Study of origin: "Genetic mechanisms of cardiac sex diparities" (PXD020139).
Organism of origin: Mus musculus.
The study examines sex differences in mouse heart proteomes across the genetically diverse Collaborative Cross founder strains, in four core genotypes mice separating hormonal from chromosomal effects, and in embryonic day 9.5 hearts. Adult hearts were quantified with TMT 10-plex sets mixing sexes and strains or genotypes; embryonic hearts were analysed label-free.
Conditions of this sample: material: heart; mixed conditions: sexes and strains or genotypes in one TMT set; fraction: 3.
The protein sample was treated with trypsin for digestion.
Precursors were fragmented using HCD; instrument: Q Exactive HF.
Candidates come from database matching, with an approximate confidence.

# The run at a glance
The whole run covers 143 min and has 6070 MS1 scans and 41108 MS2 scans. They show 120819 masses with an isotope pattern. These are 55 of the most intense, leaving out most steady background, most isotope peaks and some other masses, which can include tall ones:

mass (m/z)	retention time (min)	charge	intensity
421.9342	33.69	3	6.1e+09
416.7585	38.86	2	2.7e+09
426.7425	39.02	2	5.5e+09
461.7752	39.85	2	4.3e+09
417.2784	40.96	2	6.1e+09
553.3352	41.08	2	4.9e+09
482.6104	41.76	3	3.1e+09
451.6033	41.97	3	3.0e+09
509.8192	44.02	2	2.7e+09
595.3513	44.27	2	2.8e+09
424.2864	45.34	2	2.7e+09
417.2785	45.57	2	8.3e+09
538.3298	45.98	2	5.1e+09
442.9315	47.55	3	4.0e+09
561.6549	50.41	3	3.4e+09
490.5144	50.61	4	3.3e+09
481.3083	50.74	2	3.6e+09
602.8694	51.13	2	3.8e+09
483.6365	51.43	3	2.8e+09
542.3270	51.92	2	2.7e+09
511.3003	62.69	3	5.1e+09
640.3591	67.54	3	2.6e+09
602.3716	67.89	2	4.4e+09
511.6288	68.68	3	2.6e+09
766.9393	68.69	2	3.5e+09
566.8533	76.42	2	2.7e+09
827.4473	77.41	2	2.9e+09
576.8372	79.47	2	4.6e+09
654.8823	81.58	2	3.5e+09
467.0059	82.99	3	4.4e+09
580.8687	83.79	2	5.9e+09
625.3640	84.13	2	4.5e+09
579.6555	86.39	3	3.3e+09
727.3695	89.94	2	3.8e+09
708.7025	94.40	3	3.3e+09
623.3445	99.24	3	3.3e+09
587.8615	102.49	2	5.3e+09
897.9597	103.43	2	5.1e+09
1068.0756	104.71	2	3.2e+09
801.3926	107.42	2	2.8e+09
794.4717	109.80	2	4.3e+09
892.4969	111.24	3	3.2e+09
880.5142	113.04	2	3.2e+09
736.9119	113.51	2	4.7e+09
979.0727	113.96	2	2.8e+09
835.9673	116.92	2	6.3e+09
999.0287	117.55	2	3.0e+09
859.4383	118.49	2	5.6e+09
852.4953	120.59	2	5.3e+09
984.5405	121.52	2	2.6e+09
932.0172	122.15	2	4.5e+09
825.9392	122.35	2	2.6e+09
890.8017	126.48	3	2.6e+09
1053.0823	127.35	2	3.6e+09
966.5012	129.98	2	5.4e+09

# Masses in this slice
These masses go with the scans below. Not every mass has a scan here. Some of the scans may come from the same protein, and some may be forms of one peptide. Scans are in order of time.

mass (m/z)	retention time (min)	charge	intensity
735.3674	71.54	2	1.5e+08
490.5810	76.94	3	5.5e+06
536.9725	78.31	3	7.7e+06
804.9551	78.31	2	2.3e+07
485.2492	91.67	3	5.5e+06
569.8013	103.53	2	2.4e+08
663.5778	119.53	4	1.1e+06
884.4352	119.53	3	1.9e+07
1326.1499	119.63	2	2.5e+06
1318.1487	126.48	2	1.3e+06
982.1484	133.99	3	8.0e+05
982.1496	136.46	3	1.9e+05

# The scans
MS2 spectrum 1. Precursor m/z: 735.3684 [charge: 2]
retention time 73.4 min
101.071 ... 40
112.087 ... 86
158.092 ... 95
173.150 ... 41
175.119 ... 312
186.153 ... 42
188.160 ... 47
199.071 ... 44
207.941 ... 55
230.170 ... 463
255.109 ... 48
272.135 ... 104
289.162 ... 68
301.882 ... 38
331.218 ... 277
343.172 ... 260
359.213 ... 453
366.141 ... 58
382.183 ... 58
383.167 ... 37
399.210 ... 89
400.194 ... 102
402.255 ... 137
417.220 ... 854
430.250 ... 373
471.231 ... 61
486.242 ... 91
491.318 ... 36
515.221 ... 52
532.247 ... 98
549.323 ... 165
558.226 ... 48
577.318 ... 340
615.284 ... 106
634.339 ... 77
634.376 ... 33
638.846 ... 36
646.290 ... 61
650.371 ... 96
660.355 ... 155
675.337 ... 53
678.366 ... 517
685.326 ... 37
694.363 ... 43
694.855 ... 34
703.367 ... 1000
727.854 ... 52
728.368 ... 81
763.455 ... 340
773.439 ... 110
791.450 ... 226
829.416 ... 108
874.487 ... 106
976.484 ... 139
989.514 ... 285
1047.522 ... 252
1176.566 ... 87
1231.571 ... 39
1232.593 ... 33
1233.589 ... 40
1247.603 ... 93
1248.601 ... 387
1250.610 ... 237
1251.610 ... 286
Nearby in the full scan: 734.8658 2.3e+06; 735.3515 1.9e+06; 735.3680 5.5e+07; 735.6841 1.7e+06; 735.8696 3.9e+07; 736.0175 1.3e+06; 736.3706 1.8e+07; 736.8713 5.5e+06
Peak annotations: 175.119 = y1 +R; 289.162 = y2 +N; 417.220 = y3 +Q; 532.247 = y4 +D; 359.213 = b1 +(+229.16)-E; 430.250 = b2 +A; 577.318 = b3 +F; 678.366 = b4 +T; 791.450 = b5 +I; 158.092 = y1-17; 272.135 = y2-17; 399.210 = y3-18; 400.194 = y3-17; 515.221 = y4-17; 615.284 = y5-64; 728.368 = y6-64; 829.416 = y7-64; 976.484 = y8-64; 1047.522 = y9-64; 660.355 = b4-18; 773.439 = b5-18; 874.487 = b6-64; 989.514 = b7-64; 331.218 = a1; 402.255 = a2; 549.323 = a3; 650.371 = a4; 763.455 = a5; 703.367 = parent-64^2; 101.071 = Imm-Q; 112.087 = Imm-R-17; 230.170 = cleaved tag
Putative peptide: (+229.16)-EAFTIM(+15.99)DQNR, probability 99%
From: Myosin regulatory light chain 2, ventricular/cardiac muscle isoform (Myl2, P51667) (or a close relative)

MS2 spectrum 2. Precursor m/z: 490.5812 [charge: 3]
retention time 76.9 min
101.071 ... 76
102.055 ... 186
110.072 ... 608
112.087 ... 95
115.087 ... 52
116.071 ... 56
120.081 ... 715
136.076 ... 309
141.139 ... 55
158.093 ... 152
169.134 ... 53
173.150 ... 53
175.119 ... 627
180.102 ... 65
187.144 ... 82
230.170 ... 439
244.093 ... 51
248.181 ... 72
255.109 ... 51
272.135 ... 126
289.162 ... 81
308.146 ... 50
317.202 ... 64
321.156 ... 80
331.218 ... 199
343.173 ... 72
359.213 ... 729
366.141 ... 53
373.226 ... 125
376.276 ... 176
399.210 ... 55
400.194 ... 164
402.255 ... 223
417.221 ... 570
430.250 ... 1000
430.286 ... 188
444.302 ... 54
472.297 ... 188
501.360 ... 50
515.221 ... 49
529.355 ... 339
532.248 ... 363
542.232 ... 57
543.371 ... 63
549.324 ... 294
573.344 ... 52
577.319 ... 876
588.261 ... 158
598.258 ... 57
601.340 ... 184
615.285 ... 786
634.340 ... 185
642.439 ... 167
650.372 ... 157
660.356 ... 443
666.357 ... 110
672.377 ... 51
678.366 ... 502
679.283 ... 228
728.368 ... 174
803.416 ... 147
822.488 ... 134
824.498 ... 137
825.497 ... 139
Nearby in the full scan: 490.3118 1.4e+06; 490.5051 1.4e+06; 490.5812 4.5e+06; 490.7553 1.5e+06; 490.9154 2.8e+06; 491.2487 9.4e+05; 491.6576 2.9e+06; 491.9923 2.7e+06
Same neutral mass as scan 1, at another charge, but 3 min later. Recurring here: scan 1's b1, b2, b3, b4, y1, y2, y3 and y4.
Peak annotations: 175.119 = y1 +R; 289.162 = y2 +N; 417.221 = y3 +Q; 532.248 = y4 +D; 679.283 = y5 +M(+15.99); 359.213 = b1 +(+229.16)-E; 430.250 = b2 +A; 577.319 = b3 +F; 678.366 = b4 +T; 158.093 = y1-17; 272.135 = y2-17; 399.210 = y3-18; 400.194 = y3-17; 515.221 = y4-17; 615.285 = y5-64; 728.368 = y6-64; 660.356 = b4-18; 331.218 = a1; 402.255 = a2; 549.324 = a3; 650.372 = a4; 244.093 = int DQ; 101.071 = Imm-Q; 102.055 = Imm-E; 112.087 = Imm-R-17; 120.081 = Imm-F; 230.170 = cleaved tag
Putative peptide: (+229.16)-EAFTIM(+15.99)DQNR, probability 99%
From: Myosin regulatory light chain 2, ventricular/cardiac muscle isoform (Myl2, P51667) (or a close relative)

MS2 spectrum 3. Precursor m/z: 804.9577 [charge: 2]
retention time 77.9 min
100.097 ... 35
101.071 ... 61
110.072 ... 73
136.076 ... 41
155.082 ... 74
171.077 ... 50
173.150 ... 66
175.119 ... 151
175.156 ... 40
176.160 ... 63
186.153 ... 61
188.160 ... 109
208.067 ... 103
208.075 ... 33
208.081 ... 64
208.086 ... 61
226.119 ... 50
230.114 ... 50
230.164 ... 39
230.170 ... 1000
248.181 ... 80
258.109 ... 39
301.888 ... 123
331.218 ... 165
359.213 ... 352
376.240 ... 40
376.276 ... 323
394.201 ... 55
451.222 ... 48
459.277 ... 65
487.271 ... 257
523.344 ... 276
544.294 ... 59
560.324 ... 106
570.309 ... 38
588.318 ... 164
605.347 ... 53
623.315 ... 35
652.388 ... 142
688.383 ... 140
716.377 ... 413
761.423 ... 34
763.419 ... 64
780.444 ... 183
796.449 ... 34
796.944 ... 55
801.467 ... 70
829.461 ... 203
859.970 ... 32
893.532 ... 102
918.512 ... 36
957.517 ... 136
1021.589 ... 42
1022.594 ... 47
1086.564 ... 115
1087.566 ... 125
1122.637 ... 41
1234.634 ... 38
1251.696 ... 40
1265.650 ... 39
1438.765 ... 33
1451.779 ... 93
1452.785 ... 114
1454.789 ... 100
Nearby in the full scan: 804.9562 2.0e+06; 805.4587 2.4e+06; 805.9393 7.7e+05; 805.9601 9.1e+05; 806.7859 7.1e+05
Peak annotations: 376.276 = y1 +K(+229.16); 523.344 = y2 +F; 652.388 = y3 +E; 780.444 = y4 +Q; 893.532 = y5 +I; 1021.589 = y6 +Q; 1122.637 = y7 +T; 359.213 = b1 +(+229.16)-E; 487.271 = b2 +Q; 588.318 = b3 +T; 716.377 = b4 +Q; 829.461 = b5 +I; 957.517 = b6 +Q; 1086.564 = b7 +E; 763.419 = y4-17; 570.309 = b3-18; 331.218 = a1; 459.277 = a2; 560.324 = a3; 688.383 = a4; 801.467 = a5; 230.114 = int QT; 258.109 = int QE; 101.071 = Imm-Q; 230.170 = cleaved tag; 1022.594 = y6 iso1; 1087.566 = b7 iso1
Putative peptide: (+229.16)-EQTQIQEFK(+229.16), probability 99%
From: Myosin regulatory light chain 2, ventricular/cardiac muscle isoform (Myl2, P51667)

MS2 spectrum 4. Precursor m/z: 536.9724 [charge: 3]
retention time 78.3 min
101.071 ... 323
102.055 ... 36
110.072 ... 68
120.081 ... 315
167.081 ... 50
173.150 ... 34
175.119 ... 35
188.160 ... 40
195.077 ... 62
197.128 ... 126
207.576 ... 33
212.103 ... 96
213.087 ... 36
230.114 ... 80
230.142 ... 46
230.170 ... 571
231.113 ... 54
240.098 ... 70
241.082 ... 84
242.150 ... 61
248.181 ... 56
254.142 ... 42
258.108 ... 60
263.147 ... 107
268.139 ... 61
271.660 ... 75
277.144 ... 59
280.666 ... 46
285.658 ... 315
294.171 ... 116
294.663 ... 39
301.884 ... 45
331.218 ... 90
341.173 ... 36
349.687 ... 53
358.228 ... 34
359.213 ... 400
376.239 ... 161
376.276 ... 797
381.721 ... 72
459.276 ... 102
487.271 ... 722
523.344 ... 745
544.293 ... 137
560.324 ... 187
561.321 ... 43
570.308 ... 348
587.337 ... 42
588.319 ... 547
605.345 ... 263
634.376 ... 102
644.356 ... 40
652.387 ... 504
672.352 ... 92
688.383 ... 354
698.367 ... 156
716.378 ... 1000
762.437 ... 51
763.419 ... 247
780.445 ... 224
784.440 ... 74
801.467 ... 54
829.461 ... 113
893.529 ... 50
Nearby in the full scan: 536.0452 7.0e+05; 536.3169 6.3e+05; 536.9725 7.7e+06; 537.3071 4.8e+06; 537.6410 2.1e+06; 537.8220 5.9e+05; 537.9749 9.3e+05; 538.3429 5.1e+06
The same neutral mass as scan 3, at another charge and at about the same time. Shared peaks include scan 3's b3, b4, b5, y1, y2, y3, y4 and y5.
Peak annotations: 376.276 = y1 +K(+229.16); 523.344 = y2 +F; 652.387 = y3 +E; 780.445 = y4 +Q; 893.529 = y5 +I; 359.213 = b1 +(+229.16)-E; 487.271 = b2 +Q; 588.319 = b3 +T; 716.378 = b4 +Q; 829.461 = b5 +I; 634.376 = y3-18; 762.437 = y4-18; 763.419 = y4-17; 381.721 = y4-18^2; 570.308 = b3-18; 698.367 = b4-18; 331.218 = a1; 459.276 = a2; 560.324 = a3; 688.383 = a4; 801.467 = a5; 212.103 = int QT-18; 230.114 = int QT; 240.098 = int QE-18; 242.150 = int QI; 258.108 = int QE; 101.071 = Imm-Q; 102.055 = Imm-E; 120.081 = Imm-F; 230.170 = cleaved tag
Putative peptide: (+229.16)-EQTQIQEFK(+229.16), probability 99%
From: Myosin regulatory light chain 2, ventricular/cardiac muscle isoform (Myl2, P51667)

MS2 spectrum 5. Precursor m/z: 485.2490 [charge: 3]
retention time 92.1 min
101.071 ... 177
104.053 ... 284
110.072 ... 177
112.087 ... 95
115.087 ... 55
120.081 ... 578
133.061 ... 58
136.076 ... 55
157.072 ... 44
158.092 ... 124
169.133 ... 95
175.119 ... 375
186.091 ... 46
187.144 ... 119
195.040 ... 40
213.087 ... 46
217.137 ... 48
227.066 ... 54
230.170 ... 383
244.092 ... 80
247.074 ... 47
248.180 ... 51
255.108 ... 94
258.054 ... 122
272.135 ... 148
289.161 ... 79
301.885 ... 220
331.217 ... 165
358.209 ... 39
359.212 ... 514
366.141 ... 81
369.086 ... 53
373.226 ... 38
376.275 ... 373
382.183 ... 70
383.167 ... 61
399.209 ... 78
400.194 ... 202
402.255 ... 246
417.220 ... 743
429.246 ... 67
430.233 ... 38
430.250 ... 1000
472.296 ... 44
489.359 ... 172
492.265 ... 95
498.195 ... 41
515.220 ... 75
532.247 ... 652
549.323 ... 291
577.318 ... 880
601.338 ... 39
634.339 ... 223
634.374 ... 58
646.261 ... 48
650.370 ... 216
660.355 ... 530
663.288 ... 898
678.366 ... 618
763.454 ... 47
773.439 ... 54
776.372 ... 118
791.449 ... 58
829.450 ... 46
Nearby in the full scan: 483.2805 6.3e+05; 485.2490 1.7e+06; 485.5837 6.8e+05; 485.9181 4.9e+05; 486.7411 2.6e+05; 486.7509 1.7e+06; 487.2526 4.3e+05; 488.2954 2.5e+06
Relative to scan 2, this peptide measures about 16.00 Da lighter. The peaks in common include scan 2's b1, b2, b3, b4, y1, y2, y3 and y4. Moved by the same mass: scan 2's y5 to 663.288.
Peak annotations: 175.119 = y1 +R; 289.161 = y2 +N; 417.220 = y3 +Q; 532.247 = y4 +D; 663.288 = y5 +M; 776.372 = y6 +I; 359.212 = b1 +(+229.16)-E; 430.250 = b2 +A; 577.318 = b3 +F; 678.366 = b4 +T; 791.449 = b5 +I; 158.092 = y1-17; 272.135 = y2-17; 399.209 = y3-18; 400.194 = y3-17; 515.220 = y4-17; 646.261 = y5-17; 660.355 = b4-18; 773.439 = b5-18; 331.217 = a1; 402.255 = a2; 549.323 = a3; 650.370 = a4; 763.454 = a5; 244.092 = int DQ; 247.074 = int MD; 101.071 = Imm-Q; 104.053 = Imm-M; 112.087 = Imm-R-17; 120.081 = Imm-F; 230.170 = cleaved tag
Putative peptide: (+229.16)-EAFTIMDQNR, probability 99%
From: Myosin regulatory light chain 2, ventricular/cardiac muscle isoform (Myl2, P51667) (or a close relative)

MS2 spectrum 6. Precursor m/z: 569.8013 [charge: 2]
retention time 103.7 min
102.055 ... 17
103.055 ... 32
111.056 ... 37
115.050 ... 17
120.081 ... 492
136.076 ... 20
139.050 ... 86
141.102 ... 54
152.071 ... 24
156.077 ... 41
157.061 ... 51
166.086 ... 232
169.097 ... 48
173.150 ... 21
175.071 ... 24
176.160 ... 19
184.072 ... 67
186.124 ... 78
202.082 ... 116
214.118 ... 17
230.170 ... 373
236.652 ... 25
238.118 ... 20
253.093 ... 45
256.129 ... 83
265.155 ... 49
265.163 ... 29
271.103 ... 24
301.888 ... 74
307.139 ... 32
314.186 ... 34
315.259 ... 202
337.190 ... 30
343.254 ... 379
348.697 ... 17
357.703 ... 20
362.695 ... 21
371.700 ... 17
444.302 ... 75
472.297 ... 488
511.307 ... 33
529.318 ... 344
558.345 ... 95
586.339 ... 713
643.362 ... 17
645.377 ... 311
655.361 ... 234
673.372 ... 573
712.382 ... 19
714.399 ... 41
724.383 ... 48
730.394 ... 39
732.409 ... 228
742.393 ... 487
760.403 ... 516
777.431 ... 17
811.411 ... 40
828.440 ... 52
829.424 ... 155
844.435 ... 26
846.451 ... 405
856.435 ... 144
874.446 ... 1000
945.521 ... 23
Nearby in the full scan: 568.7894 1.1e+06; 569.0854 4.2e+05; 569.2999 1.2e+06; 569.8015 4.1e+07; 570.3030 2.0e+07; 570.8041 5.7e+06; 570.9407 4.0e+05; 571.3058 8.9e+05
Peak annotations: 166.086 = y1 +F; 265.155 = y2 +V; 343.254 = b1 +(+229.16)-I; 472.297 = b2 +E; 529.318 = b3 +G; 586.339 = b4 +G; 673.372 = b5 +S; 760.403 = b6 +S; 874.446 = b7 +N; 511.307 = b3-18; 655.361 = b5-18; 742.393 = b6-18; 856.435 = b7-18; 315.259 = a1; 444.302 = a2; 558.345 = a4; 645.377 = a5; 732.409 = a6; 846.451 = a7; 115.050 = int GG; 157.061 = int SS-18; 175.071 = int SS; 184.072 = int SN-18; 186.124 = int NV-28; 202.082 = int SN; 214.118 = int NV; 102.055 = Imm-E; 120.081 = Imm-F; 230.170 = cleaved tag
Putative peptide: (+229.16)-IEGGSSNVF, probability 99%
From: Myosin regulatory light chain 2, ventricular/cardiac muscle isoform (Myl2, P51667)

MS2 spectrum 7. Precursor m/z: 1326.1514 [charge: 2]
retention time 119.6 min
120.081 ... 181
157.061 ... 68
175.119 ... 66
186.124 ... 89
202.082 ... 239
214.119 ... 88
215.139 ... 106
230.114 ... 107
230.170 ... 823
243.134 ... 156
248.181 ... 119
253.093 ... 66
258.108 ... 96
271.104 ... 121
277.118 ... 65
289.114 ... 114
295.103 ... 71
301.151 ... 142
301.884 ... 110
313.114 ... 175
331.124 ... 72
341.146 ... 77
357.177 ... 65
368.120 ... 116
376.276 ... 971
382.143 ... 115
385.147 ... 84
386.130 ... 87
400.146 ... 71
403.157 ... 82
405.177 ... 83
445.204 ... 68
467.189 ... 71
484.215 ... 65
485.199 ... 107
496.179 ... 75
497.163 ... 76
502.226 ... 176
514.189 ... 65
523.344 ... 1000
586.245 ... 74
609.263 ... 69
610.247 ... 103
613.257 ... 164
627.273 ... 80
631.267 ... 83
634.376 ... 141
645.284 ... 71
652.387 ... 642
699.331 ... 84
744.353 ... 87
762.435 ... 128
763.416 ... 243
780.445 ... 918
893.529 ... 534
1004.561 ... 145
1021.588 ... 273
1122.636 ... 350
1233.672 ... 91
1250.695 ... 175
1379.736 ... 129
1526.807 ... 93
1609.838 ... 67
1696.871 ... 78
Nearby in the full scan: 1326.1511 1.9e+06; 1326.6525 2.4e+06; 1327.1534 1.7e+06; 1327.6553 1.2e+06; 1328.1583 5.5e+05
Against scan 3, the neutral mass is about 1042.39 Da heavier. The peaks in common include scan 3's y1, y2, y3, y4, y5, y6 and y7.
Peak annotations: 376.276 = y1 +K(+229.16); 523.344 = y2 +F; 652.387 = y3 +E; 780.445 = y4 +Q; 893.529 = y5 +I; 1021.588 = y6 +Q; 1122.636 = y7 +T; 1250.695 = y8 +Q; 1379.736 = y9 +E; 1526.807 = y10 +F; 243.134 = b2 +IE; 357.177 = b4 +GG; 645.284 = b7 +SSN; 744.353 = b8 +V; 634.376 = y3-18; 762.435 = y4-18; 763.416 = y4-17; 1004.561 = y6-17; 1233.672 = y8-17; 1609.838 = y11-64; 1696.871 = y12-64; 627.273 = b7-18; 215.139 = a2; 186.124 = int NV-28; 202.082 = int SN; 214.119 = int NV; 230.114 = int QT; 258.108 = int EQ; 271.104 = int SSN-18; 277.118 = int FE; 289.114 = int SSN; 301.151 = int SNV; 331.124 = int EGGS; 382.143 = int FSM(+15.99); 405.177 = int FEQ; 120.081 = Imm-F; 230.170 = cleaved tag
Putative peptide: IEGGSSNVFSM(+15.99)FEQTQIQEFK(+229.16), probability 99%
From: Myosin regulatory light chain 2, ventricular/cardiac muscle isoform (Myl2, P51667)

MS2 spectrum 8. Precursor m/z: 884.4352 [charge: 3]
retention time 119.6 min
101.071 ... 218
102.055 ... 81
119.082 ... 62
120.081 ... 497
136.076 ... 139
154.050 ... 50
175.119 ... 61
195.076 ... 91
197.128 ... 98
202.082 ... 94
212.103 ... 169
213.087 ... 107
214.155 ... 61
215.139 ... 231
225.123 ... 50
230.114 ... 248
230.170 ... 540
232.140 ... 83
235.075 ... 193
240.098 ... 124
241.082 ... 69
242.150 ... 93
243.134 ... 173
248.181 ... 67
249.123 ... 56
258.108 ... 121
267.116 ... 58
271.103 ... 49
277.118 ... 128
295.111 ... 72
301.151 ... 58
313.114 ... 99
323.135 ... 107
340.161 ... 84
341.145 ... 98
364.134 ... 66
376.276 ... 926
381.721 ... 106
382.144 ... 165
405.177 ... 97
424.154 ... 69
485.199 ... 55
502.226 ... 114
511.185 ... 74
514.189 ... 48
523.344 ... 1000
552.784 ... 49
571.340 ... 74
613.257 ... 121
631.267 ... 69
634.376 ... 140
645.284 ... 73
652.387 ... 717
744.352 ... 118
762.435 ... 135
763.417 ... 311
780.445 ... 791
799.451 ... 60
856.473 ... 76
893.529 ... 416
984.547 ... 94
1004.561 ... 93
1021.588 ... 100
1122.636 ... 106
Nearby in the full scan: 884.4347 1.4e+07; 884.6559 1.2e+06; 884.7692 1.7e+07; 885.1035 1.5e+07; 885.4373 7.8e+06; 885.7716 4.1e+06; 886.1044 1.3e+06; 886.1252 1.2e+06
The same neutral mass as scan 7, at another charge and at about the same time. The peaks in common include scan 7's b8, y1, y2, y3, y4, y5, y6 and y7.
Peak annotations: 376.276 = y1 +K(+229.16); 523.344 = y2 +F; 652.387 = y3 +E; 780.445 = y4 +Q; 893.529 = y5 +I; 1021.588 = y6 +Q; 1122.636 = y7 +T; 243.134 = b2 +IE; 645.284 = b7; 744.352 = b8 +V; 634.376 = y3-18; 762.435 = y4-18; 763.417 = y4-17; 381.721 = y4-18^2; 1004.561 = y6-17; 225.123 = b2-18; 215.139 = a2; 202.082 = int SN; 212.103 = int QT-18; 214.155 = int QI-28; 230.114 = int QT; 235.075 = int SM(+15.99); 240.098 = int EQ-18; 242.150 = int QI; 249.123 = int FE-28; 258.108 = int EQ; 267.116 = int M(+15.99)F-28; 277.118 = int FE; 295.111 = int M(+15.99)F; 301.151 = int SNV; 364.134 = int FSM(+15.99)-18; 382.144 = int FSM(+15.99); 405.177 = int FEQ; 424.154 = int M(+15.99)FE; 511.185 = int SM(+15.99)FE; 101.071 = Imm-Q; 102.055 = Imm-E; 120.081 = Imm-F; 230.170 = cleaved tag
Putative peptide: IEGGSSNVFSM(+15.99)FEQTQIQEFK(+229.16), probability 99%
From: Myosin regulatory light chain 2, ventricular/cardiac muscle isoform (Myl2, P51667)

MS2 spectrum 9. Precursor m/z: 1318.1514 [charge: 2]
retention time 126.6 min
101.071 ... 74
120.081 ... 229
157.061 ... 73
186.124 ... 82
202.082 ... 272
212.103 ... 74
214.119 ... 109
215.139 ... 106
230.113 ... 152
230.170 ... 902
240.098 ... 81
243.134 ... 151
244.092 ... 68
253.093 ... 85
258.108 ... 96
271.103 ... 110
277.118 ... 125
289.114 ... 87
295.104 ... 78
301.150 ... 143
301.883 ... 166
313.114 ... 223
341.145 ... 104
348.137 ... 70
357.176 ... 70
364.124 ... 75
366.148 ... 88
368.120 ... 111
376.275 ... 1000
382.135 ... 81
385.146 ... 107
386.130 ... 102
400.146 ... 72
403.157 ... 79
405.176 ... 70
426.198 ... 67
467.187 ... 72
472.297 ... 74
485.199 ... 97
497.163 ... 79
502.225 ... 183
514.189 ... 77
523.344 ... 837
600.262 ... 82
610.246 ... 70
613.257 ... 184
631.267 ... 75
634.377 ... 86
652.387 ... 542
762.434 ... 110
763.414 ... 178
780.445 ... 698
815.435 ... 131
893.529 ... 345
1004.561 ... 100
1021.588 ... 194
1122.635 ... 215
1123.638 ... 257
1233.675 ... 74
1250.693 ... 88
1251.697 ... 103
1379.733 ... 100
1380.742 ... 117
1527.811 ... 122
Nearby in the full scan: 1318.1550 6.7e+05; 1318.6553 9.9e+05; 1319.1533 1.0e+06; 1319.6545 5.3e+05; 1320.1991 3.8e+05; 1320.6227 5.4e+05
Compared with scan 8, the neutral mass is about 16.00 Da lighter. Recurring here: that scan's b2, y1, y2, y3, y4, y5, y6 and y7.
Peak annotations: 376.275 = y1 +K(+229.16); 523.344 = y2 +F; 652.387 = y3 +E; 780.445 = y4 +Q; 893.529 = y5 +I; 1021.588 = y6 +Q; 1122.635 = y7 +T; 1250.693 = y8 +Q; 1379.733 = y9 +E; 243.134 = b2 +IE; 357.176 = b4 +GG; 634.377 = y3-18; 762.434 = y4-18; 763.414 = y4-17; 1004.561 = y6-17; 1233.675 = y8-17; 426.198 = b5-18; 215.139 = a2; 186.124 = int NV-28; 202.082 = int SN; 212.103 = int QT-18; 214.119 = int NV; 230.113 = int QT; 240.098 = int EQ-18; 244.092 = int EGG; 258.108 = int EQ; 271.103 = int SSN-18; 277.118 = int FE; 289.114 = int SSN; 301.150 = int SNV; 348.137 = int FSM-18; 366.148 = int FSM; 405.176 = int FEQ; 101.071 = Imm-Q; 120.081 = Imm-F; 230.170 = cleaved tag; 1123.638 = y7 iso1; 1251.697 = y8 iso1; 1380.742 = y9 iso1
Putative peptide: IEGGSSNVFSMFEQTQIQEFK(+229.16), probability 99%
From: Myosin regulatory light chain 2, ventricular/cardiac muscle isoform (Myl2, P51667)

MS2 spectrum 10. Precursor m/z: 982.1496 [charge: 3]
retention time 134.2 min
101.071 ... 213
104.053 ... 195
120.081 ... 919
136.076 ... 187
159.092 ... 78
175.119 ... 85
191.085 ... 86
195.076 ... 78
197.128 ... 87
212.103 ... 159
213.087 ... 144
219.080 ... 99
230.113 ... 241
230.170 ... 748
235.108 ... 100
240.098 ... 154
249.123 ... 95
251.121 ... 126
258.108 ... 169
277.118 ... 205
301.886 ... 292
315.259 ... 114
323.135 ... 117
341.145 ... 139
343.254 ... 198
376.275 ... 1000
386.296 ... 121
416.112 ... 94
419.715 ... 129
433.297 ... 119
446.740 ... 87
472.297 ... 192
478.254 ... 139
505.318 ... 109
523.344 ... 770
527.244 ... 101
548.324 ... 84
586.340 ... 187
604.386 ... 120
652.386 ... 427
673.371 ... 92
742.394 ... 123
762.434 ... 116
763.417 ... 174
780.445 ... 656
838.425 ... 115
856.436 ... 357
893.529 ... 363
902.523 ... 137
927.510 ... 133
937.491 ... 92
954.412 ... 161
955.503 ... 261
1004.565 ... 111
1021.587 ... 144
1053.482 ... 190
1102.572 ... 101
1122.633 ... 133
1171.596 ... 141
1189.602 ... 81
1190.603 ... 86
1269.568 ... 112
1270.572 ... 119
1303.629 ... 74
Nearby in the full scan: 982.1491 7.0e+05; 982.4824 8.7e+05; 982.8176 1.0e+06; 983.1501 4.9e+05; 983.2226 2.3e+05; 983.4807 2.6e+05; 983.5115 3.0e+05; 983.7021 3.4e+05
Against scan 9, the neutral mass is about 309.14 Da heavier. Shared peaks include scan 9's y1, y2, y3, y4, y5, y6 and y7.
Peak annotations: 376.275 = y1 +K(+229.16); 523.344 = y2 +F; 652.386 = y3 +E; 780.445 = y4 +Q; 893.529 = y5 +I; 1021.587 = y6 +Q; 1122.633 = y7 +T; 343.254 = b1 +(+229.16)-I; 472.297 = b2 +E; 586.340 = b4 +GG; 673.371 = b5 +S; 954.412 = b7 +S(+79.97)N; 1053.482 = b8 +V; 762.434 = y4-18; 763.417 = y4-17; 1004.565 = y6-17; 742.394 = b6-98; 856.436 = b7-98; 955.503 = b8-98; 1102.572 = b9-98; 1189.602 = b10-98; 1269.568 = b10-18; 315.259 = a1; 191.085 = int SM-28; 212.103 = int QT-18; 219.080 = int SM; 230.113 = int QT; 235.108 = int FS; 240.098 = int EQ-18; 249.123 = int FE-28; 258.108 = int EQ; 277.118 = int FE; 101.071 = Imm-Q; 104.053 = Imm-M; 120.081 = Imm-F; 230.170 = cleaved tag; 1190.603 = b10-98 iso1; 1270.572 = b10-18 iso1
Putative peptide: (+229.16)-IEGGSS(+79.97)NVFSMFEQTQIQEFK(+229.16), probability 95% or (+229.16)-IEGGS(+79.97)SNVFSMFEQTQIQEFK(+229.16), probability 5%
Too few site-determining ions to place the modification firmly.
From: Myosin regulatory light chain 2, ventricular/cardiac muscle isoform (Myl2, P51667)

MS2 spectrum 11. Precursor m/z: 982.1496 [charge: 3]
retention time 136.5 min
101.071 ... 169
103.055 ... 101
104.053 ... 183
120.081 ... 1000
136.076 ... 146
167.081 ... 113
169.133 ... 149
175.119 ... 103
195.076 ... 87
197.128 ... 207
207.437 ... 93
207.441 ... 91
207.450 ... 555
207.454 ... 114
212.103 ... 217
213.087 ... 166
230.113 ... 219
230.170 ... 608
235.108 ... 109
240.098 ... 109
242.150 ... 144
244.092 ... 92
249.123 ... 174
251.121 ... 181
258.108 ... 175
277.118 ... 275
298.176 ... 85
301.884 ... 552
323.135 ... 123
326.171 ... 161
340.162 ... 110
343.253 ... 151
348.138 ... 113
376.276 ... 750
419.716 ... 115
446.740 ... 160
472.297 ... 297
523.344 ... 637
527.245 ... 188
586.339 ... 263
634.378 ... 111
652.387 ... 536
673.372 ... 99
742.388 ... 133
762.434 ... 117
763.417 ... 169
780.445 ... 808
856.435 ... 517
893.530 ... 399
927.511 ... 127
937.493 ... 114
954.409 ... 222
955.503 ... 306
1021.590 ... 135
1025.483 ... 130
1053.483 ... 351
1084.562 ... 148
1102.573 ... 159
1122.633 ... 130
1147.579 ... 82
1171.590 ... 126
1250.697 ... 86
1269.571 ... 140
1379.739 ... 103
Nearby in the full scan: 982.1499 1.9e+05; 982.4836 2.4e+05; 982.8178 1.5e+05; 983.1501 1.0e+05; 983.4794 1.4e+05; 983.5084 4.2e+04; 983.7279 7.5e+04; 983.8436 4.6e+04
The same precursor as scan 10, but 2 min later. Shared peaks include scan 10's b8, y1, y2, y3, y4, y5, y6 and y7.
Peak annotations: 376.276 = y1 +K(+229.16); 523.344 = y2 +F; 652.387 = y3 +E; 780.445 = y4 +Q; 893.530 = y5 +I; 1021.590 = y6 +Q; 1122.633 = y7 +T; 1250.697 = y8 +Q; 1379.739 = y9 +E; 343.253 = b1 +(+229.16)-I; 472.297 = b2 +E; 586.339 = b4 +GG; 673.372 = b5 +S; 954.409 = b7 +S(+79.97)N; 1053.483 = b8 +V; 634.378 = y3-18; 762.434 = y4-18; 763.417 = y4-17; 742.388 = b6-98; 856.435 = b7-98; 955.503 = b8-98; 1102.573 = b9-98; 1269.571 = b10-18; 1025.483 = a8; 212.103 = int QT-18; 230.113 = int QT; 235.108 = int FS; 240.098 = int EQ-18; 242.150 = int QI; 244.092 = int EGG; 249.123 = int FE-28; 258.108 = int EQ; 277.118 = int FE; 101.071 = Imm-Q; 104.053 = Imm-M; 120.081 = Imm-F; 230.170 = cleaved tag
Putative peptide: (+229.16)-IEGGSS(+79.97)NVFSMFEQTQIQEFK(+229.16), probability 95% or (+229.16)-IEGGS(+79.97)SNVFSMFEQTQIQEFK(+229.16), probability 5%
Too few site-determining ions to place the modification firmly.
From: Myosin regulatory light chain 2, ventricular/cardiac muscle isoform (Myl2, P51667)

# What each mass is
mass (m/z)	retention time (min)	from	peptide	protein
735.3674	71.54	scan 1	(+229.16)-EAFTIM(+15.99)DQNR	Myl2 (or a close relative)
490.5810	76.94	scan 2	(+229.16)-EAFTIM(+15.99)DQNR	Myl2 (or a close relative)
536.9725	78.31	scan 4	(+229.16)-EQTQIQEFK(+229.16)	Myl2
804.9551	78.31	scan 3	(+229.16)-EQTQIQEFK(+229.16)	Myl2
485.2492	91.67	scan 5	(+229.16)-EAFTIMDQNR	Myl2 (or a close relative)
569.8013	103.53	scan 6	(+229.16)-IEGGSSNVF	Myl2
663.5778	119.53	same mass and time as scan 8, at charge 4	IEGGSSNVFSM(+15.99)FEQTQIQEFK(+229.16)	Myl2
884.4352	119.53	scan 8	IEGGSSNVFSM(+15.99)FEQTQIQEFK(+229.16)	Myl2
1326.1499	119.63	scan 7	IEGGSSNVFSM(+15.99)FEQTQIQEFK(+229.16)	Myl2
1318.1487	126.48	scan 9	IEGGSSNVFSMFEQTQIQEFK(+229.16)	Myl2
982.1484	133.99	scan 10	(+229.16)-IEGGSS(+79.97)NVFSMFEQTQIQEFK(+229.16) (site uncertain)	Myl2
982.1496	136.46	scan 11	(+229.16)-IEGGSS(+79.97)NVFSMFEQTQIQEFK(+229.16) (site uncertain)	Myl2

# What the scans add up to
- Scans 1, 2, 3, 4, 5, 6, 7, 8, 9, 10 and 11: 4 peptides of Myosin regulatory light chain 2, ventricular/cardiac muscle isoform (Myl2, P51667). These scans cover residues 10-40 of its 166 residues. 1 of the peptides could also come from a close relative.